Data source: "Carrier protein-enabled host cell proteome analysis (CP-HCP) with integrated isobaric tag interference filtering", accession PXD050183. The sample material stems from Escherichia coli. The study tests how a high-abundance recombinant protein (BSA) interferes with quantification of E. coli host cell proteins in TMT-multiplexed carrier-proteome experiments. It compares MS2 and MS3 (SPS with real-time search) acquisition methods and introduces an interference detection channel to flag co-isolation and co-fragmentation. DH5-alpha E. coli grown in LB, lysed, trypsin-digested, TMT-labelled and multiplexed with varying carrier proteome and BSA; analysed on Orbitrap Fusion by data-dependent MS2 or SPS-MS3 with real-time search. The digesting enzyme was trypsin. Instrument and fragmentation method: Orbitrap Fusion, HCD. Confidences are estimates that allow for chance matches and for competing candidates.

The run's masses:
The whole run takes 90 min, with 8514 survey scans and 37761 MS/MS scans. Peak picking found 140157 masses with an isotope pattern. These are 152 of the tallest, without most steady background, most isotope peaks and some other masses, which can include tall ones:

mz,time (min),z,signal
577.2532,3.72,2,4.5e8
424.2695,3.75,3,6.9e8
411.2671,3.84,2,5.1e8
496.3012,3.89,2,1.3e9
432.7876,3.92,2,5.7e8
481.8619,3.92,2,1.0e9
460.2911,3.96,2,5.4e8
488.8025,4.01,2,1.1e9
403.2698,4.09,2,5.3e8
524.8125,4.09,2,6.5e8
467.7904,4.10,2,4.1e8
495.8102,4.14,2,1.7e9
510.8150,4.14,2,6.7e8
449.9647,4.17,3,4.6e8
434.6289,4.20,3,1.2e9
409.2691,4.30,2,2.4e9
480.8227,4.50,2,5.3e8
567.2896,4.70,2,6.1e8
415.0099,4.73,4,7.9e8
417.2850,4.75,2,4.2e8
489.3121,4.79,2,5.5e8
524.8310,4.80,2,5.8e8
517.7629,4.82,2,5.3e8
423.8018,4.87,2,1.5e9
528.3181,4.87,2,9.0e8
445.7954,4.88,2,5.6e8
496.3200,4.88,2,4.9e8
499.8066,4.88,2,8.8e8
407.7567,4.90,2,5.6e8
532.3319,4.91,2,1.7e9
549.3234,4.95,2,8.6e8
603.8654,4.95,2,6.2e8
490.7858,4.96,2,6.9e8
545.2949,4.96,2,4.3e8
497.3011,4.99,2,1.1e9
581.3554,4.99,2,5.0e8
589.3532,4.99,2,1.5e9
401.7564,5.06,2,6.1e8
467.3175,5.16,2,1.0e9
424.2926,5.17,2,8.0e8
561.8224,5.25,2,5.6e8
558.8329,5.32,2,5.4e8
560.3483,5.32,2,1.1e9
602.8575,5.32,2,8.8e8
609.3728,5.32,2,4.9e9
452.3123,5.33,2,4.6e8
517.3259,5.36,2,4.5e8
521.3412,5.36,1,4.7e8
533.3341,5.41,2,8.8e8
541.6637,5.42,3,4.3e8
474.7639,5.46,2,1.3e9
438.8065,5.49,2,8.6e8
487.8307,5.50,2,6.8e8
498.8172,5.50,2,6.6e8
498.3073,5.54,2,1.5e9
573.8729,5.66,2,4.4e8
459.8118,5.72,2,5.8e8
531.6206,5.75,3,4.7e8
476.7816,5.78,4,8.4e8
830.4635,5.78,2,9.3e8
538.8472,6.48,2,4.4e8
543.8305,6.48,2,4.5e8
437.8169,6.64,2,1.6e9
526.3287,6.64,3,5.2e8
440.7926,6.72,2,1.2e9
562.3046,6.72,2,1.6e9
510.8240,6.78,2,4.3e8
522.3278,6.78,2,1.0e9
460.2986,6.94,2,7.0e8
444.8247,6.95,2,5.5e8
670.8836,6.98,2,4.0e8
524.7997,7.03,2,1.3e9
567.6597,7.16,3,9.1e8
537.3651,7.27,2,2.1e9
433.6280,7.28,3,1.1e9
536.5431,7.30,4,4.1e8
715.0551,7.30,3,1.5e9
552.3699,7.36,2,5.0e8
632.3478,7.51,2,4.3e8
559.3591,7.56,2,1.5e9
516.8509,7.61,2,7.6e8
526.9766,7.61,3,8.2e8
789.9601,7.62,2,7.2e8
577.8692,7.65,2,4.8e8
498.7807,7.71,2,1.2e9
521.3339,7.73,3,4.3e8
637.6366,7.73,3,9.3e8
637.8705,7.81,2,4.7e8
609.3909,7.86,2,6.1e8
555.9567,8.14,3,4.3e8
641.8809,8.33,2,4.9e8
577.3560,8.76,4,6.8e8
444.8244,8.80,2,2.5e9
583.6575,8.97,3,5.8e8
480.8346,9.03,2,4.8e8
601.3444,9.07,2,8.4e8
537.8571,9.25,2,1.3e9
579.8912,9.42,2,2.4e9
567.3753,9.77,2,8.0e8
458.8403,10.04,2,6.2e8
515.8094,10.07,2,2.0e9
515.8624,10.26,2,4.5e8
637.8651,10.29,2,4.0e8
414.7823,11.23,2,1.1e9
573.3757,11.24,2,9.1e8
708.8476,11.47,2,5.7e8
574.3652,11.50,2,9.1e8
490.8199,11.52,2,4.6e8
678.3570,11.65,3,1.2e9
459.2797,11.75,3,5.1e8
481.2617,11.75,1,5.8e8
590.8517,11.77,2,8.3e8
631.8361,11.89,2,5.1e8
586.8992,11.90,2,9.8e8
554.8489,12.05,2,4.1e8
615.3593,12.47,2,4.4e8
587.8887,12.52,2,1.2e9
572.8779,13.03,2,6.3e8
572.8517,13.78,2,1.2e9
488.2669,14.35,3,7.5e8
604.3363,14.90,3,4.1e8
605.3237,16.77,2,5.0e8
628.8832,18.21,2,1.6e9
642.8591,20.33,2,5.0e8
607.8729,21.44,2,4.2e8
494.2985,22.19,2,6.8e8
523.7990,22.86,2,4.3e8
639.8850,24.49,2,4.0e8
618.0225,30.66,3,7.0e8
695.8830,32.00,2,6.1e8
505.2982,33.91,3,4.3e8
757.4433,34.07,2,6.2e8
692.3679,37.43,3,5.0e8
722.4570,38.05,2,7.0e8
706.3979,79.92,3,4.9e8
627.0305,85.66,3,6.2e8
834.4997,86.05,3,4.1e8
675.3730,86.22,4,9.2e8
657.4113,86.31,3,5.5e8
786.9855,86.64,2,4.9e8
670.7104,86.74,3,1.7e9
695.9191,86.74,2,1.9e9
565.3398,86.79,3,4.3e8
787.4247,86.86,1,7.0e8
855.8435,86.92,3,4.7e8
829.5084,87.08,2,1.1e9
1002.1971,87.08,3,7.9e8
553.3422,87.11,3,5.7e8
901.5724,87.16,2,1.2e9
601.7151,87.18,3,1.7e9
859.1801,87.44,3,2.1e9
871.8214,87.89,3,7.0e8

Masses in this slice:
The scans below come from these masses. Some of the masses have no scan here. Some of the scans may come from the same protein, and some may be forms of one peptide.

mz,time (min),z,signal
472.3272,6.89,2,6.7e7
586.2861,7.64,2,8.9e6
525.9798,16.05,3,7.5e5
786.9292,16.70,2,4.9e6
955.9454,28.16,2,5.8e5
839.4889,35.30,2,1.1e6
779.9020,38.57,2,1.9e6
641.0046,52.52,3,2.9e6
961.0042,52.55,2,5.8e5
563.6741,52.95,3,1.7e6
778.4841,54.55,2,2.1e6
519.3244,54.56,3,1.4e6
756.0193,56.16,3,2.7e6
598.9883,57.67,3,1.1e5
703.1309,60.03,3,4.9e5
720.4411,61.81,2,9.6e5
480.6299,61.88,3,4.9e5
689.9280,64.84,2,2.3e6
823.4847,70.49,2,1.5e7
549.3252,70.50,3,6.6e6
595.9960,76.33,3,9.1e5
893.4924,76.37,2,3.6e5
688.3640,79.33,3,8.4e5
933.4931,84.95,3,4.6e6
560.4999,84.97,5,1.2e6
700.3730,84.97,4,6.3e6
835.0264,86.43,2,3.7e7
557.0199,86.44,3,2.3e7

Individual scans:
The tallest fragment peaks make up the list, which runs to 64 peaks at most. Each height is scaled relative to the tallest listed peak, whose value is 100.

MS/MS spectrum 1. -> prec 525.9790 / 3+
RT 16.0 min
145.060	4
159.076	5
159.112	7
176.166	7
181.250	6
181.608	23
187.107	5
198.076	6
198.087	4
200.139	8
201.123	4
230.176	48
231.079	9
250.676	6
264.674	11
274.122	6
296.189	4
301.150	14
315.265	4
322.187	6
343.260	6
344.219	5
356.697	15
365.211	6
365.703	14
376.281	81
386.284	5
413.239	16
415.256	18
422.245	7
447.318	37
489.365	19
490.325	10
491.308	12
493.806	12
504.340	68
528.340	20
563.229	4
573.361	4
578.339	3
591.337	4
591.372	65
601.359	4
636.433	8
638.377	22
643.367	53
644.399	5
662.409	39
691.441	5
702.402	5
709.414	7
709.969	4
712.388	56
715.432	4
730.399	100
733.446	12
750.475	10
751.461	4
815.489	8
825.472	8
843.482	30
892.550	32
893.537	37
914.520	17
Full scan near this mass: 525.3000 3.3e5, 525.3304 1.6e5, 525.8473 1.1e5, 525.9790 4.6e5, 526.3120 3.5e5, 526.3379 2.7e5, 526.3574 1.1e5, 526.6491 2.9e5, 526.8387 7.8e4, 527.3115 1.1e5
Peptide call: (+229.16)-NAIDSLAASGAK(+229.16) (99%)
Peak assignments:
  730.399 b5
  376.281 y1
  504.340 y3
  591.372 y4
  712.388 b5-H2O
  643.367 b4
  662.409 y5
  447.318 y2
  843.482 b6
  528.340 b3
  415.256 b2
  914.520 b7
  733.446 y6
  815.489 a6
  825.472 b6-H2O
  644.399 y5-H2O
  344.219 b1
  702.402 a5
  159.076 internal-AS
  573.361 y4-H2O
  145.060 internal-SG
  296.189 y4++
  201.123 internal-SL
  715.432 y6-H2O

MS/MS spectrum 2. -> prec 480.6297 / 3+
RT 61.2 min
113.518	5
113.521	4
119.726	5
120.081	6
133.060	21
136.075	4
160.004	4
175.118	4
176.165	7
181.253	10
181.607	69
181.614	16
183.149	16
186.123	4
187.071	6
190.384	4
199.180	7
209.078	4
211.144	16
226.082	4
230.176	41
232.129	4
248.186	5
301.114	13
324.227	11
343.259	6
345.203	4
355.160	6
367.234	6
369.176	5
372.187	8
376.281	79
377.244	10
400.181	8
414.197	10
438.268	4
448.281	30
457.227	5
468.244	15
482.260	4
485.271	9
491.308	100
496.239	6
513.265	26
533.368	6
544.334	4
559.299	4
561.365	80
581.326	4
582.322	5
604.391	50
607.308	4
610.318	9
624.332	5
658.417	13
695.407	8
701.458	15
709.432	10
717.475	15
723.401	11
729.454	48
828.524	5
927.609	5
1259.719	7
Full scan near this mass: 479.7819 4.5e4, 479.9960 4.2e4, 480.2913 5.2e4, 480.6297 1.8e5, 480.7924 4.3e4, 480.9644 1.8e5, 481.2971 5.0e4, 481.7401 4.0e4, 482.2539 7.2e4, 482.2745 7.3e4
Peptide call: LGENVPLLIDK(+229.16) (99%)
Peak assignments:
  491.308 y2
  376.281 y1
  604.391 y3
  513.265 b5
  717.475 y4
  301.114 internal-GEN
  723.401 b7
  324.227 internal-PLL
  414.197 b4
  610.318 b6
  485.271 a5
  400.181 internal-GENV
  695.407 a7
  496.239 b5-NH3
  582.322 a6
  927.609 y6

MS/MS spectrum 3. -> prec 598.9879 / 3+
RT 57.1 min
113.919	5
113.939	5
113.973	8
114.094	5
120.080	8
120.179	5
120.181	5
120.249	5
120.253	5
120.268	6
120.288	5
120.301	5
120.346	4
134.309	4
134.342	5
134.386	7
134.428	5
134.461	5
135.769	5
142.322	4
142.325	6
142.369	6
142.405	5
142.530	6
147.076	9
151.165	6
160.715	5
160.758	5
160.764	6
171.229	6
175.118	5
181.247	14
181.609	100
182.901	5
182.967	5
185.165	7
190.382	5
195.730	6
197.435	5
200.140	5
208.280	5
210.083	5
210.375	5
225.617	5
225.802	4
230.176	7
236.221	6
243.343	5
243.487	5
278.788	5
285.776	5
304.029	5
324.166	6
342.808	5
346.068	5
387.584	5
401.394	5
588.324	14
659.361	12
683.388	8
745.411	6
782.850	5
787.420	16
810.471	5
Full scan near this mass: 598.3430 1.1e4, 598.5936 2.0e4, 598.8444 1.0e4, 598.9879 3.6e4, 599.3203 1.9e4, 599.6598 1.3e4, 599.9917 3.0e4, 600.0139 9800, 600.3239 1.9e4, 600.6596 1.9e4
Peptide call: no reliable match

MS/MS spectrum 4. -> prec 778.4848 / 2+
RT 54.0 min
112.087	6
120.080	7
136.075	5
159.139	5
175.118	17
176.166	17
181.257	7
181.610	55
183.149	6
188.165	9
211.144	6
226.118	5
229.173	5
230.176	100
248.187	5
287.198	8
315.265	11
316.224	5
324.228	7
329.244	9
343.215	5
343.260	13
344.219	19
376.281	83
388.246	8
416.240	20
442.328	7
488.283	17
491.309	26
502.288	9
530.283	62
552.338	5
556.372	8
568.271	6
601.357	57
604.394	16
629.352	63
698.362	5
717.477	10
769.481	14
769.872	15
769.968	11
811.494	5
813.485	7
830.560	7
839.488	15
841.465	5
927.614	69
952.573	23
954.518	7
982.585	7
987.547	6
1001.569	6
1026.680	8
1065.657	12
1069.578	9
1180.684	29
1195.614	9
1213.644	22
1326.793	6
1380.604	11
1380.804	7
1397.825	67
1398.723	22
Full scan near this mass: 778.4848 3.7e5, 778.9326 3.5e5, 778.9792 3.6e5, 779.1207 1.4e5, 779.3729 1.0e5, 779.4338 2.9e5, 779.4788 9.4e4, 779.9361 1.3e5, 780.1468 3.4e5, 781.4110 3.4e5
Relative to scan 2, this peptide measures about 116.09 Da heavier. Shared peaks include that scan's y1, y2, y3, y4 and y6. Shifted by that mass: scan 2's b4 to 530.283 (b3 here), b5 to 629.352 (b4 here), b7 to 839.488 (b6 here).
Peptide call: (+229.16)-GENVPLLIDK(+229.16) (99%)
Peak assignments:
  376.281 y1
  927.614 y6
  629.352 b4
  530.283 b3
  601.357 a4
  1180.684 b9
  491.309 y2
  952.573 b7
  416.240 b2
  604.394 y3
  839.488 b6
  769.481 precursor-H2O++
  1065.657 b8
  769.968 precursor-NH3++
  717.477 y4
  502.288 a3
  388.246 a2
  287.198 b1
  1026.680 y7
  830.560 y5
  324.228 internal-PLL
  211.144 internal-PL
  183.149 internal-PL-CO
  811.494 a6

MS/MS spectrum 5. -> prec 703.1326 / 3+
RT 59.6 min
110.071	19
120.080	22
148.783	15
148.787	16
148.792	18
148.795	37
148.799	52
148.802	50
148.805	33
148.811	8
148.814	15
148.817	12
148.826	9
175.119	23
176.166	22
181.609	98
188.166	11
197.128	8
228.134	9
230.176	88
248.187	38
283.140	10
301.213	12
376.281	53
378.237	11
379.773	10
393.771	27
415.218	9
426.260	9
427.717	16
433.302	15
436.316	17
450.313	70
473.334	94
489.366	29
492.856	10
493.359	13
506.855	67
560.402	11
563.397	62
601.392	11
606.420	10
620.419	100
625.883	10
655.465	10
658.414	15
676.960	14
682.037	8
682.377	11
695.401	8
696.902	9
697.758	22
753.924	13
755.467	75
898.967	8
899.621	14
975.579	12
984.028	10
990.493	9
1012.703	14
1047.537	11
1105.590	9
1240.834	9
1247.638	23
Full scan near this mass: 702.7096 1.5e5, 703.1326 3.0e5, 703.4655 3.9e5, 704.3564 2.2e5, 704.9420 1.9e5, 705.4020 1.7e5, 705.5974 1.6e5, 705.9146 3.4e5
Peptide call: (+229.16)-K(+229.16)QALILNLPGQPK(+229.16) (99%)
Peak assignments:
  620.419 b7++
  473.334 y2
  755.467 y5
  450.313 b4++
  506.855 b5++
  563.397 b6++
  376.281 y1
  393.771 b3++
  658.414 y4
  1012.703 b5
  676.960 b8++
  899.621 b4
  601.392 y3
  378.237 y5++
  426.260 y6-NH3++

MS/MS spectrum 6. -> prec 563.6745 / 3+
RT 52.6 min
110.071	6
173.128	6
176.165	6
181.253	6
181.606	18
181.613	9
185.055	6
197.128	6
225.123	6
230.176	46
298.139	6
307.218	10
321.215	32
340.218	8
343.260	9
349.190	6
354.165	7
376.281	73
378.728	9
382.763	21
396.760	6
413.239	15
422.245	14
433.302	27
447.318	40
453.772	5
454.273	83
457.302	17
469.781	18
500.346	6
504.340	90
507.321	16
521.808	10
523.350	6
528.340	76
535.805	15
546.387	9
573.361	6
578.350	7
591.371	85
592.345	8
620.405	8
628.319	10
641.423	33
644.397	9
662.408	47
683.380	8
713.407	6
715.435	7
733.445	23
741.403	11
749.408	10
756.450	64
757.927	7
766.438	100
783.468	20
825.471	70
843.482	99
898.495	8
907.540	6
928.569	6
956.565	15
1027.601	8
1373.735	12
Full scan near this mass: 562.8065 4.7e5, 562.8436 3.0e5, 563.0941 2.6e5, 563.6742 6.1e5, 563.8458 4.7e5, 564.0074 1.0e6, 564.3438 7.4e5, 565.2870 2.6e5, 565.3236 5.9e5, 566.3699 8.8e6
Relative to scan 1, the neutral mass is about 113.09 Da heavier. Shared peaks include that scan's y1, y2, y3, y4, y5 and y6. Shifted by that mass: scan 1's b1 to 457.302 (b2 here), b2 to 528.340 (b3 here), b3 to 641.423 (b4 here), b4 to 756.450 (b5 here), b5 to 843.482 (b6 here).
Peptide call: (+229.16)-LNAIDSLAASGAK(+229.16) (99%)
Peak assignments:
  843.482 b6
  504.340 y3
  591.371 y4
  528.340 b3
  376.281 y1
  825.471 b6-H2O
  756.450 b5
  662.408 y5
  447.318 y2
  641.423 b4
  733.445 y6
  457.302 b2
  956.565 b7
  644.397 y5-H2O
  343.260 b1
  1027.601 b8
  715.435 y6-H2O
  500.346 a3
  928.569 a7
  573.361 y4-H2O

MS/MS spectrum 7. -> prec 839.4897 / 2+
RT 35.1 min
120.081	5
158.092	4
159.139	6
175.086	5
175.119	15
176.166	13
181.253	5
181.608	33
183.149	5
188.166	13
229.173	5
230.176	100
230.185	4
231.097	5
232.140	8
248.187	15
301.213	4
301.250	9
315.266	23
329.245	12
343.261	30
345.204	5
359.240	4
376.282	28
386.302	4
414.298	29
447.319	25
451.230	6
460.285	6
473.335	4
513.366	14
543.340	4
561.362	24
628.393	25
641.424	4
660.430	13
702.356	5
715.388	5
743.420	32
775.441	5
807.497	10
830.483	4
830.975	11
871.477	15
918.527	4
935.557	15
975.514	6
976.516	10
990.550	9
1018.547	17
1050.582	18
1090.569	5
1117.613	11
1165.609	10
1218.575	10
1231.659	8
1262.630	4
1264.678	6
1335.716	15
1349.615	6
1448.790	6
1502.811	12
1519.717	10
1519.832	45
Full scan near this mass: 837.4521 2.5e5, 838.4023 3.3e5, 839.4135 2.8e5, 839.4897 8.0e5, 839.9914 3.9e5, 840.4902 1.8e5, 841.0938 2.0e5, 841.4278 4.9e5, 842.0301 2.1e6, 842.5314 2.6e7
Peptide call: (+229.16)-IAVDDQFVNAK(+229.16) (99%)
Peak assignments:
  743.420 b5
  343.261 b1
  414.298 b2
  376.282 y1
  628.393 b4
  447.319 y2
  561.362 y3
  315.266 a1
  1050.582 y7
  1018.547 b7
  935.557 y6
  871.477 b6
  1335.716 y10
  513.366 b3
  660.430 y4
  830.975 precursor-NH3++
  1117.613 b8
  1165.609 y8
  807.497 y5
  990.550 a7
  1231.659 b9
  1264.678 y9
  120.081 Imm-F
  918.527 y6-NH3
  386.302 a2
  830.483 precursor-H2O++

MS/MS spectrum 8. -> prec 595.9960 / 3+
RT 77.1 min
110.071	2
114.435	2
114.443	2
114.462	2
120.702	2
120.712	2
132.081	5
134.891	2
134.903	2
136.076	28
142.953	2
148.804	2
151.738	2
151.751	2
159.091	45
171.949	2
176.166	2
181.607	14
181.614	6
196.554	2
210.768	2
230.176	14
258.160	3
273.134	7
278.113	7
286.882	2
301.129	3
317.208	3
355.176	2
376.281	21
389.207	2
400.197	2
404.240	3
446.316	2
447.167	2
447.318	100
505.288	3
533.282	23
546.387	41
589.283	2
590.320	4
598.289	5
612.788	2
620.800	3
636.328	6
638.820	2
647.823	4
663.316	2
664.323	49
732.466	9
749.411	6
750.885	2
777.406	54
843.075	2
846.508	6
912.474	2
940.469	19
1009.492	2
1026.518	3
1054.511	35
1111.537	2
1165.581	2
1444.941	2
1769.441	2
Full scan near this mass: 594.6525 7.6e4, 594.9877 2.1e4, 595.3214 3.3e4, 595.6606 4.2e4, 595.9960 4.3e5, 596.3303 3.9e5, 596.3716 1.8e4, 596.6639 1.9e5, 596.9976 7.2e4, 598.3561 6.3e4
Peptide call: (+229.16)-SSEMLYNWVAK(+229.16) (99%)
Peak assignments:
  447.318 y2
  777.406 b5
  664.323 b4
  159.091 Imm-W
  546.387 y3
  1054.511 b7
  136.076 Imm-Y
  533.282 b3
  376.281 y1
  940.469 b6
  732.466 y4
  278.113 internal-YN
  273.134 internal-NW-CO
  749.411 a5
  636.328 a4
  846.508 y5
  590.320 precursor-NH3+++
  301.129 internal-NW
  1026.518 a7
  505.288 y6++
  317.208 b1
  404.240 b2
  912.474 a6

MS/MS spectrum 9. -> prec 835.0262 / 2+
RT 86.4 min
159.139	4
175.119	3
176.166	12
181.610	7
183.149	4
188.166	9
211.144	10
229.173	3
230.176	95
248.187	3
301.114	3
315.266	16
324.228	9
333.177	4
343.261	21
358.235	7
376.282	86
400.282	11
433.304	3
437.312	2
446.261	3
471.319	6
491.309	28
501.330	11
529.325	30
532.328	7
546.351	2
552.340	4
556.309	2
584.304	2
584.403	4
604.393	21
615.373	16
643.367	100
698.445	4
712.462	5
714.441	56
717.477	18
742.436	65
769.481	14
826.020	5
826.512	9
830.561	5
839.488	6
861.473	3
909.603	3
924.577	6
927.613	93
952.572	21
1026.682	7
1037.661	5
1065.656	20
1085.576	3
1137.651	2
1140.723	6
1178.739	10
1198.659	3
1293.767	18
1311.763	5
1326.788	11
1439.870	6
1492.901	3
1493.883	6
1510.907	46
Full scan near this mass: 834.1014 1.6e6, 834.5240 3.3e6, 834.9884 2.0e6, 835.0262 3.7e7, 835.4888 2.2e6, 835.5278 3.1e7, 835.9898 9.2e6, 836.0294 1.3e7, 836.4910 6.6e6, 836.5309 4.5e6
Compared with scan 2, this peptide measures about 229.17 Da heavier. The peaks in common include scan 2's y1, y2, y3, y4 and y6. Shifted by that mass: that scan's b4 to 643.367, b5 to 742.436, b6 to 839.488, b7 to 952.572.
Peptide call: (+229.16)-LGENVPLLIDK(+229.16) (99%)
Peak assignments:
  643.367 b4
  927.613 y6
  376.282 y1
  742.436 b5
  714.441 a5
  529.325 b3
  491.309 y2
  604.393 y3
  952.572 b7
  343.261 b1
  1065.656 b8
  1293.767 b10
  717.477 y4
  315.266 a1
  615.373 a4
  400.282 b2
  501.330 a3
  1326.788 y10
  1178.739 b9
  211.144 internal-PL
  324.228 internal-PLL
  826.512 precursor-NH3++
  1026.682 y7
  924.577 a7
  1140.723 y8
  839.488 b6
  1037.661 a8
  830.561 y5
  826.020 precursor-H2O++
  552.340 internal-PLLID
  183.149 internal-PL-CO
  301.114 internal-GEN
  909.603 y6-H2O
  437.312 internal-PLLI

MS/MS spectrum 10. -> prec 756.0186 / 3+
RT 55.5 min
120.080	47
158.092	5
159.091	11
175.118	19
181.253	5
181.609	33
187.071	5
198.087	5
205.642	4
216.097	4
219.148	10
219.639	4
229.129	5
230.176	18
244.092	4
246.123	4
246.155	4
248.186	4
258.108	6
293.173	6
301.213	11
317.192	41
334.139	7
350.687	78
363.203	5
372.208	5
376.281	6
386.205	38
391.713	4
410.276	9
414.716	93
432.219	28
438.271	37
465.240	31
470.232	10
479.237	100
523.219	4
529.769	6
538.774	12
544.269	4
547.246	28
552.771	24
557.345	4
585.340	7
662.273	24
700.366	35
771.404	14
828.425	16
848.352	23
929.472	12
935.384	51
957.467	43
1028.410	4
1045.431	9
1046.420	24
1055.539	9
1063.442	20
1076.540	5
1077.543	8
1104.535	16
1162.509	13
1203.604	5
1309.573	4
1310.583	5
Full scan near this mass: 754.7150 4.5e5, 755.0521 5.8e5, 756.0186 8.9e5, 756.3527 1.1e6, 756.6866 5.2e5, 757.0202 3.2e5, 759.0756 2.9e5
Peptide call: (+229.16)-AHFDAGEFVQSWDDDAAR (99%)
Peak assignments:
  479.237 b7++
  414.716 b6++
  350.687 b4++
  935.384 y8
  120.080 Imm-F
  957.467 b7
  317.192 y3
  386.205 b5++
  438.271 b2
  700.366 b4
  547.246 y5
  432.219 y4
  1046.420 y9-NH3
  552.771 b8++
  662.273 y6
  848.352 y7
  1063.442 y9
  175.118 y1
  1104.535 b8
  828.425 b6
  771.404 b5
  1162.509 y10
  929.472 a7
  159.091 Imm-W
  301.213 b1
  470.232 b7-H2O++
  410.276 a2
  1045.431 y9-H2O
  585.340 b3
  334.139 internal-FDA
  258.108 internal-AGE
  293.173 b3++
  1310.583 y11 isotope
  1203.604 b9
  158.092 y1-NH3
  198.087 internal-QS-H2O
  229.129 y2-NH3
  187.071 internal-DA
  1076.540 a8
  244.092 internal-DAG
  246.155 y2
  1309.573 y11
  557.345 a3
  219.639 b2++
  216.097 internal-QS
  523.219 y9-H2O++

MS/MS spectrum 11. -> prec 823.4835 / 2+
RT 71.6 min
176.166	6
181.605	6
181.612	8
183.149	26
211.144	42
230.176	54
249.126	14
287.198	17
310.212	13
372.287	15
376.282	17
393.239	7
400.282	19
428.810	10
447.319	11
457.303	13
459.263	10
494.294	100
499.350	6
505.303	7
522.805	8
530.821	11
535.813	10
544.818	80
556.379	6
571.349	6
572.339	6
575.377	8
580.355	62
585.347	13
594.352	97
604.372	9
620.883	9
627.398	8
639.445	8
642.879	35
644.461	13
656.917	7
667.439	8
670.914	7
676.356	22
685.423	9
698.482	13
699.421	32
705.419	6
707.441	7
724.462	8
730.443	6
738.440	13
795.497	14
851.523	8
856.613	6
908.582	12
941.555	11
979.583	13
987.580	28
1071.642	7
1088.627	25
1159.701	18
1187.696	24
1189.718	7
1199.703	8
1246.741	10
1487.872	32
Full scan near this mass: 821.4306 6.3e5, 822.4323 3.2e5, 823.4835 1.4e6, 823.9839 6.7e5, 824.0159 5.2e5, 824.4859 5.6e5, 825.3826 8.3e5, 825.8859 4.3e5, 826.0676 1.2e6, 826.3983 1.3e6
Peptide call: (+229.16)-GK(+229.16)PMDTVPLVM (98%)
Peak assignments:
  494.294 b5++
  594.352 b7++
  544.818 b6++
  642.879 b8++
  699.421 b9++
  987.580 b5
  1088.627 b6
  1187.696 b7
  1159.701 a7
  287.198 b1
  249.126 y2
  644.461 b2
  585.347 b7-H2O++
  535.813 b6-H2O++
  459.263 y4

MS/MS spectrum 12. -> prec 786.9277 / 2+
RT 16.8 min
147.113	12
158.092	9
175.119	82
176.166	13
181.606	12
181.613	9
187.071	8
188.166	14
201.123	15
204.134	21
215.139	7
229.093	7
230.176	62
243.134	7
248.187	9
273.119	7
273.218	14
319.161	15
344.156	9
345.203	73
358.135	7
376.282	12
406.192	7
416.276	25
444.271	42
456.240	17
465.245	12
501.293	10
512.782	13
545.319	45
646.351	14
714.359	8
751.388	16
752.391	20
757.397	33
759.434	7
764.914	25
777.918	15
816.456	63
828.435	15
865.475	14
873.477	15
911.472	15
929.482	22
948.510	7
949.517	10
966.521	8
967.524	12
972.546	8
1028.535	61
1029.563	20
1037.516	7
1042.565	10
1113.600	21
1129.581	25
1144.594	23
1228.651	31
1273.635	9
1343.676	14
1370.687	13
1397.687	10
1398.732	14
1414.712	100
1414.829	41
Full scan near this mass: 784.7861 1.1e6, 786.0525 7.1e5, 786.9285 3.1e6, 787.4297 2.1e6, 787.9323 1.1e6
Peptide call: (+229.16)-DVTPDATLAVADR (99%)
Peak assignments:
  175.119 y1
  345.203 b1
  816.456 y8
  1028.535 y10
  545.319 b3
  444.271 b2
  757.397 b5
  1228.651 y12
  416.276 a2
  1129.581 y11
  929.482 b7
  1113.600 b9
  777.918 precursor-H2O++
  201.123 internal-VT
  828.435 b6
  911.472 b7-H2O
  1398.732 b12
  1042.565 b8
  344.156 y3-NH3
  158.092 y1-NH3
  187.071 internal-DA
  273.119 y2-NH3
  215.139 internal-TL

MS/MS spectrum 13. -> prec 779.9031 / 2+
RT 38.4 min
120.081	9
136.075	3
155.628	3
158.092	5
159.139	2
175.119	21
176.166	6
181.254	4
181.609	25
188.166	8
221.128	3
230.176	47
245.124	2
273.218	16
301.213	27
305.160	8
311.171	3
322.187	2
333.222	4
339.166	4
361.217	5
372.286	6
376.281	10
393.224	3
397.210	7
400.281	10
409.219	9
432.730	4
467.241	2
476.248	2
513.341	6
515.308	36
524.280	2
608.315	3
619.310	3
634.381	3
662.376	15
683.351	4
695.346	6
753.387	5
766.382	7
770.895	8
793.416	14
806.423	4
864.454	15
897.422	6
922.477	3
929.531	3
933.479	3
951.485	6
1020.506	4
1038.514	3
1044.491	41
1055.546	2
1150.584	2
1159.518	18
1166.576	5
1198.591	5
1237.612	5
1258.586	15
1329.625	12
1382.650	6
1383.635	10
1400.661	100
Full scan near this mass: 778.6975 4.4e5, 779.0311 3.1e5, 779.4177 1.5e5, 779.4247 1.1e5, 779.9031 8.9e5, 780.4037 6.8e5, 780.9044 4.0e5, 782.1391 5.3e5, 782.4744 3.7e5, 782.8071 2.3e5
Peptide call: (+229.16)-AVDFMASSQAFR (99%)
Peak assignments:
  1044.491 y9
  515.308 b3
  301.213 b1
  175.119 y1
  1159.518 y10
  662.376 b4
  1258.586 y11
  864.454 b6
  793.416 b5
  400.281 b2
  120.081 Imm-F
  770.895 precursor-H2O++
  305.160 y2-NH3
  766.382 y7
  897.422 y8
  372.286 a2
  695.346 y6
  951.485 b7
  1166.576 b9
  158.092 y1-NH3
  1237.612 b10
  1020.506 b8-H2O
  339.166 y6-H2O++
  634.381 a4
  1038.514 b8
  393.224 y3
  608.315 y5
  933.479 b7-H2O
  322.187 y2

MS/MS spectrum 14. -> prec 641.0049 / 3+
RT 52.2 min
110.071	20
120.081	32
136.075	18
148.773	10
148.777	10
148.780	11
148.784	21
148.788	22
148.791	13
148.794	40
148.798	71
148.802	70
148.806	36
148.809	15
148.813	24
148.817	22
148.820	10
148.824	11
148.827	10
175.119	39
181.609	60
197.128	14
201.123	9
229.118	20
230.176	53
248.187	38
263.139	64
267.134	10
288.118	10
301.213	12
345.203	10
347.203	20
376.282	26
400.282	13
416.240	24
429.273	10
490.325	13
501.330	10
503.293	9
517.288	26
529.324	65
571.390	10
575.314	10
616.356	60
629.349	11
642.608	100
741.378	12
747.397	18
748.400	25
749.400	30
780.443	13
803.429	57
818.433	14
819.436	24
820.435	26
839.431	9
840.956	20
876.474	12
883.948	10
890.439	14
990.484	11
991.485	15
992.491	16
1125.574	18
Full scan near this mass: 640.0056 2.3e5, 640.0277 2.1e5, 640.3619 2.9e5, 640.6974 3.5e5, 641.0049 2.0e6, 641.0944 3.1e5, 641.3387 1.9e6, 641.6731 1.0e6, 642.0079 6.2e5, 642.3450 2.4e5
Peptide call: (+229.16)-ESAVMAITANELDTAR (90%)
Peak assignments:
  616.356 b4
  175.119 y1
  517.288 b3
  347.203 y3
  747.397 b5
  818.433 b6
  990.484 y9
  575.314 y5

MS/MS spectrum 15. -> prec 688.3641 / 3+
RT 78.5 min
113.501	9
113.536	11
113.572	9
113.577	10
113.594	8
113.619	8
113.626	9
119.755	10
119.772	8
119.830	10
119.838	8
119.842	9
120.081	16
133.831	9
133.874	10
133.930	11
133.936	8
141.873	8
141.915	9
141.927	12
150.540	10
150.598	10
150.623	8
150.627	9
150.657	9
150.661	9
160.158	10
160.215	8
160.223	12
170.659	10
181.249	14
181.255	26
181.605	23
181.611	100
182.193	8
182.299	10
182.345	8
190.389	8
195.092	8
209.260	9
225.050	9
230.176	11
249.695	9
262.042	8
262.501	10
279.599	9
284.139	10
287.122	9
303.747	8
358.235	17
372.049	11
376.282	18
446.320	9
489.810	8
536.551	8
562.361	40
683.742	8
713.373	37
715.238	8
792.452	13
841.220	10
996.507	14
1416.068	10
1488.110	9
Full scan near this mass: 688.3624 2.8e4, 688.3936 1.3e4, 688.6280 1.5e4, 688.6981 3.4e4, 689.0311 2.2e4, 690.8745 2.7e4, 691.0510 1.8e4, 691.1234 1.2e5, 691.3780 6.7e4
Peptide call: (+229.16)-QPEEPWFQTEWK(+229.16) (99%)
Peak assignments:
  562.361 y2
  713.373 b4
  376.282 y1
  358.235 b1
  120.081 Imm-F
  996.507 b6
  792.452 y4

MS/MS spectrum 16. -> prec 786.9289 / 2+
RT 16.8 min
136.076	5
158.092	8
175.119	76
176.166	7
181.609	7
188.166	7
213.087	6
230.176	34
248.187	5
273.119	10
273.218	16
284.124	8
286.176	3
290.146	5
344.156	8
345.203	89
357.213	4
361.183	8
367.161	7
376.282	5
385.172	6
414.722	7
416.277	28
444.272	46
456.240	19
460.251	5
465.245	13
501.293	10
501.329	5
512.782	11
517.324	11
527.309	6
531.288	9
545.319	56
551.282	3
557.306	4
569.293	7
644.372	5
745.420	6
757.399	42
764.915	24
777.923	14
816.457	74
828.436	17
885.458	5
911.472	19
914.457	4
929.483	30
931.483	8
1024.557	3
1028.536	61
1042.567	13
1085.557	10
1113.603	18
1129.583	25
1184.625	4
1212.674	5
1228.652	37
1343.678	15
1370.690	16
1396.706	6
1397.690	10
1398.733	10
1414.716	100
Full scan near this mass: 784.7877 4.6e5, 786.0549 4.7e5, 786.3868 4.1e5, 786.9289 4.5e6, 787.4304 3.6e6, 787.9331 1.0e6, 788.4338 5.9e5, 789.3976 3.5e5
The same precursor as scan 12 and at about the same time. The peaks in common include that scan's b8, b9, b12, y1, y8, y10, y11 and y12.
Peptide call: (+229.16)-DVTPDATLAVADR (99%)
Peak assignments:
  175.119 y1
  816.457 y8
  1028.536 y10
  757.399 b5
  1228.652 y12
  929.483 b7
  1129.583 y11
  911.472 b7-H2O
  1113.603 b9
  828.436 b6
  777.923 precursor-H2O++
  1042.567 b8
  273.119 y2-NH3
  1398.733 b12
  531.288 y5
  158.092 y1-NH3
  931.483 y9
  344.156 y3-NH3
  361.183 y3
  284.124 internal-PDA
  569.293 internal-PDATLA
  385.172 internal-TPDA
  745.420 y7
  213.087 internal-PD
  460.251 y4
  644.372 y6
  290.146 y2
  1212.674 b10
  357.213 internal-ATLA
  914.457 y9-NH3
  286.176 internal-ATL
  1024.557 b8-H2O

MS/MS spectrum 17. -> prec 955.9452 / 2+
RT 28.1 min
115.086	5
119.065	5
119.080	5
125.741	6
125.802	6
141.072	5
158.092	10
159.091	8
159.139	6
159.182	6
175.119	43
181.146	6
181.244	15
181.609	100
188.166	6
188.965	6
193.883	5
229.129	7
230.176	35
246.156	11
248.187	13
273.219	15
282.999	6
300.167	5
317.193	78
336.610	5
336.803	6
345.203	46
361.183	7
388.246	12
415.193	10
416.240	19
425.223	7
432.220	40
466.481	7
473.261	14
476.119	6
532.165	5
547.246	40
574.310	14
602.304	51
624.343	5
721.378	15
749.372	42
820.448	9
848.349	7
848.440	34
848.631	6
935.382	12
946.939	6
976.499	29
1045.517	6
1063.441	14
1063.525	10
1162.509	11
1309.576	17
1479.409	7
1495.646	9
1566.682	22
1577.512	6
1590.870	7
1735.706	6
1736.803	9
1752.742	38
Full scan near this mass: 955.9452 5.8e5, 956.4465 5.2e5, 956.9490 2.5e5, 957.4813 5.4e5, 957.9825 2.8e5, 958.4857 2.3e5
Against scan 10, this peptide measures about 355.16 Da lighter. The peaks in common include scan 10's y3, y4, y5, y7, y8, y9, y10 and y11. Moved by the same mass: that scan's b4 to 345.203 (b1 here), b5 to 416.240 (b2 here), b6 to 473.261 (b3 here), b7 to 602.304 (b4 here), b8 to 749.372 (b5 here).
Peptide call: (+229.16)-DAGEFVQSWDDDAAR (99%)
Peak assignments:
  317.193 y3
  602.304 b4
  345.203 b1
  175.119 y1
  749.372 b5
  547.246 y5
  432.220 y4
  848.440 b6
  976.499 b7
  1566.682 y14
  416.240 b2
  1309.576 y11
  473.261 b3
  1063.441 y9
  388.246 a2
  935.382 y8
  1162.509 y10
  246.156 y2
  158.092 y1-NH3
  415.193 y4-NH3
  1063.525 b8
  1495.646 y13
  159.091 Imm-W
  229.129 y2-NH3
  848.349 y7
  1045.517 b8-H2O
  946.939 precursor-H2O++
  300.167 y3-NH3
  532.165 internal-WDDD

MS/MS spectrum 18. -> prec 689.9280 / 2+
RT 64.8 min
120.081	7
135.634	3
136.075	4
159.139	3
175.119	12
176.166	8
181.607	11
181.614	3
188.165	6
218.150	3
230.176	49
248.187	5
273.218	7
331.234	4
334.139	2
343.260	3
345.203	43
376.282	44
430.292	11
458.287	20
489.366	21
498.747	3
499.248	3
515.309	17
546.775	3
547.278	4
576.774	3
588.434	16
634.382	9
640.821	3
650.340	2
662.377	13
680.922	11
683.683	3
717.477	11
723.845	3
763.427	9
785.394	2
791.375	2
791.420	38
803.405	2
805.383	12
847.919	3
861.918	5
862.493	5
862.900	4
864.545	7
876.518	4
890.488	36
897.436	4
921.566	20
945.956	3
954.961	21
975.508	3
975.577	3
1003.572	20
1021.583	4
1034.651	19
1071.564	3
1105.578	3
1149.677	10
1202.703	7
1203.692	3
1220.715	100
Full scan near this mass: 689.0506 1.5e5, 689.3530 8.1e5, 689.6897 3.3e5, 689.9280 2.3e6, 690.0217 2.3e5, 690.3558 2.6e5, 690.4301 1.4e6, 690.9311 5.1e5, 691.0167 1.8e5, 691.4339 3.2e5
Peptide call: (+229.16)-DLGFEVIK(+229.16) (99%)
Peak assignments:
  376.282 y1
  345.203 b1
  791.420 b5
  890.488 b6
  489.366 y2
  921.566 y6
  1003.572 b7
  458.287 b2
  1034.651 y7
  515.309 b3
  588.434 y3
  662.377 b4
  430.292 a2
  680.922 precursor-H2O++
  717.477 y4
  763.427 a5
  634.382 a4
  864.545 y5
  120.081 Imm-F
  862.493 a6
  975.577 a7

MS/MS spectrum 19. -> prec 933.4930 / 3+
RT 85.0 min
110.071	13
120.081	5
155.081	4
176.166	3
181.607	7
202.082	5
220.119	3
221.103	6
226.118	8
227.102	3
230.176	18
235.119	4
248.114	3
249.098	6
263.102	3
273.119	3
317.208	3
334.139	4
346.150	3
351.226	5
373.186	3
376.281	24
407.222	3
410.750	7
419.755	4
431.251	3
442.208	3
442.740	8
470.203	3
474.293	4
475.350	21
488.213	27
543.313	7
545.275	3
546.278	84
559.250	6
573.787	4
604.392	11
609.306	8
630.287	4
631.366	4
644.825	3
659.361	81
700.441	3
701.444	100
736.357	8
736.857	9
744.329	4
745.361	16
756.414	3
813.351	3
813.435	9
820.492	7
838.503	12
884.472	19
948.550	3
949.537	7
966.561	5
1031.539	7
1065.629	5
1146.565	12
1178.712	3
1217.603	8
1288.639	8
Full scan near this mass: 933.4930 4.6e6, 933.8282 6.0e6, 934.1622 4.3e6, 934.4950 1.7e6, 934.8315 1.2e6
Peptide call: (+229.16)-SNDIPGAFDAANSMLVQHPEVK(+229.16) (99%)
Peak assignments:
  701.444 y4
  546.278 b3
  659.361 b4
  488.213 internal-PGAFD
  376.281 y1
  475.350 y2
  884.472 b7
  110.071 Imm-H
  838.503 y5
  1146.565 b9
  604.392 y3
  813.435 b6
  1288.639 b11
  1217.603 b10
  226.118 internal-PGA
  820.492 y5-H2O
  1031.539 b8
  410.750 y5-H2O++
  949.537 y6-NH3
  1065.629 y7
  351.226 y4++
  120.081 Imm-F
  966.561 y6
  202.082 internal-NS
  334.139 internal-AFD
  419.755 y5++
  155.081 internal-PG
  631.366 a4
  235.119 internal-HP
  227.102 internal-PE
  317.208 b1
  263.102 internal-FD
  431.251 b2
  273.119 internal-ANS
  948.550 y6-H2O
  756.414 b5
  373.186 internal-PGAF
  1178.712 y8

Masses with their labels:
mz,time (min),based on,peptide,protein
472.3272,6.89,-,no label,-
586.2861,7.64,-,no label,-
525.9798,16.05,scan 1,(+229.16)-NAIDSLAASGAK(+229.16),araF
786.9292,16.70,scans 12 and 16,(+229.16)-DVTPDATLAVADR,mog
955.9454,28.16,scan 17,(+229.16)-DAGEFVQSWDDDAAR,hyaA
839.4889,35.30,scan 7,(+229.16)-IAVDDQFVNAK(+229.16),araF
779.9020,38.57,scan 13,(+229.16)-AVDFMASSQAFR,yibT
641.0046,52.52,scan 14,(+229.16)-ESAVMAITANELDTAR,araF
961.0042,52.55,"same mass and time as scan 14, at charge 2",(+229.16)-ESAVMAITANELDTAR,araF
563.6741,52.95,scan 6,(+229.16)-LNAIDSLAASGAK(+229.16),araF
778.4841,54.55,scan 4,(+229.16)-GENVPLLIDK(+229.16),yibT
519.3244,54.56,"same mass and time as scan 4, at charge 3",(+229.16)-GENVPLLIDK(+229.16),yibT
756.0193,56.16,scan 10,(+229.16)-AHFDAGEFVQSWDDDAAR,hyaA
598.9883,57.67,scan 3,no label,-
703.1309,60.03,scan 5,(+229.16)-K(+229.16)QALILNLPGQPK(+229.16),mog
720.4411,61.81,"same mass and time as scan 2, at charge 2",LGENVPLLIDK(+229.16),yibT
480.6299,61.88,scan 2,LGENVPLLIDK(+229.16),yibT
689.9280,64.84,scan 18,(+229.16)-DLGFEVIK(+229.16),araF
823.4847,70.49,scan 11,(+229.16)-GK(+229.16)PMDTVPLVM,araF
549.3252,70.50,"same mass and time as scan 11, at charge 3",(+229.16)-GK(+229.16)PMDTVPLVM,araF
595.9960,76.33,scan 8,(+229.16)-SSEMLYNWVAK(+229.16),araF
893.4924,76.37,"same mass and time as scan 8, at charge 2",(+229.16)-SSEMLYNWVAK(+229.16),araF
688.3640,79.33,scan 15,(+229.16)-QPEEPWFQTEWK(+229.16),araF
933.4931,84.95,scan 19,(+229.16)-SNDIPGAFDAANSMLVQHPEVK(+229.16),araF
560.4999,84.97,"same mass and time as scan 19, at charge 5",(+229.16)-SNDIPGAFDAANSMLVQHPEVK(+229.16),araF
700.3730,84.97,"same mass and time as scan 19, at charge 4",(+229.16)-SNDIPGAFDAANSMLVQHPEVK(+229.16),araF
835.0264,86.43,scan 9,(+229.16)-LGENVPLLIDK(+229.16),yibT
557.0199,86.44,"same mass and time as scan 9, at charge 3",(+229.16)-LGENVPLLIDK(+229.16),yibT

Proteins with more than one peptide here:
- Scans 1, 6, 7, 8, 11, 14, 15, 18 and 19: 9 peptides of L-arabinose-binding periplasmic protein (araF, P02924). These scans cover residues 34-45, 53-60, 70-82, 109-130, 157-172, 199-220 and 286-296 of its 329 residues.
- Scans 2, 4, 9 and 13: 3 peptides of Uncharacterized protein YibT (yibT, P0C265). These scans cover residues 4-26 of its 69 residues.
- Scans 5, 12 and 16: 2 peptides of Molybdopterin adenylyltransferase (mog, P0AF04). These scans cover residues 82-94 and 125-137 of its 195 residues.
- Scans 10 and 17: 2 peptides of Hydrogenase-1 small chain (hyaA, P69739). These scans cover residues 239-256 of its 372 residues.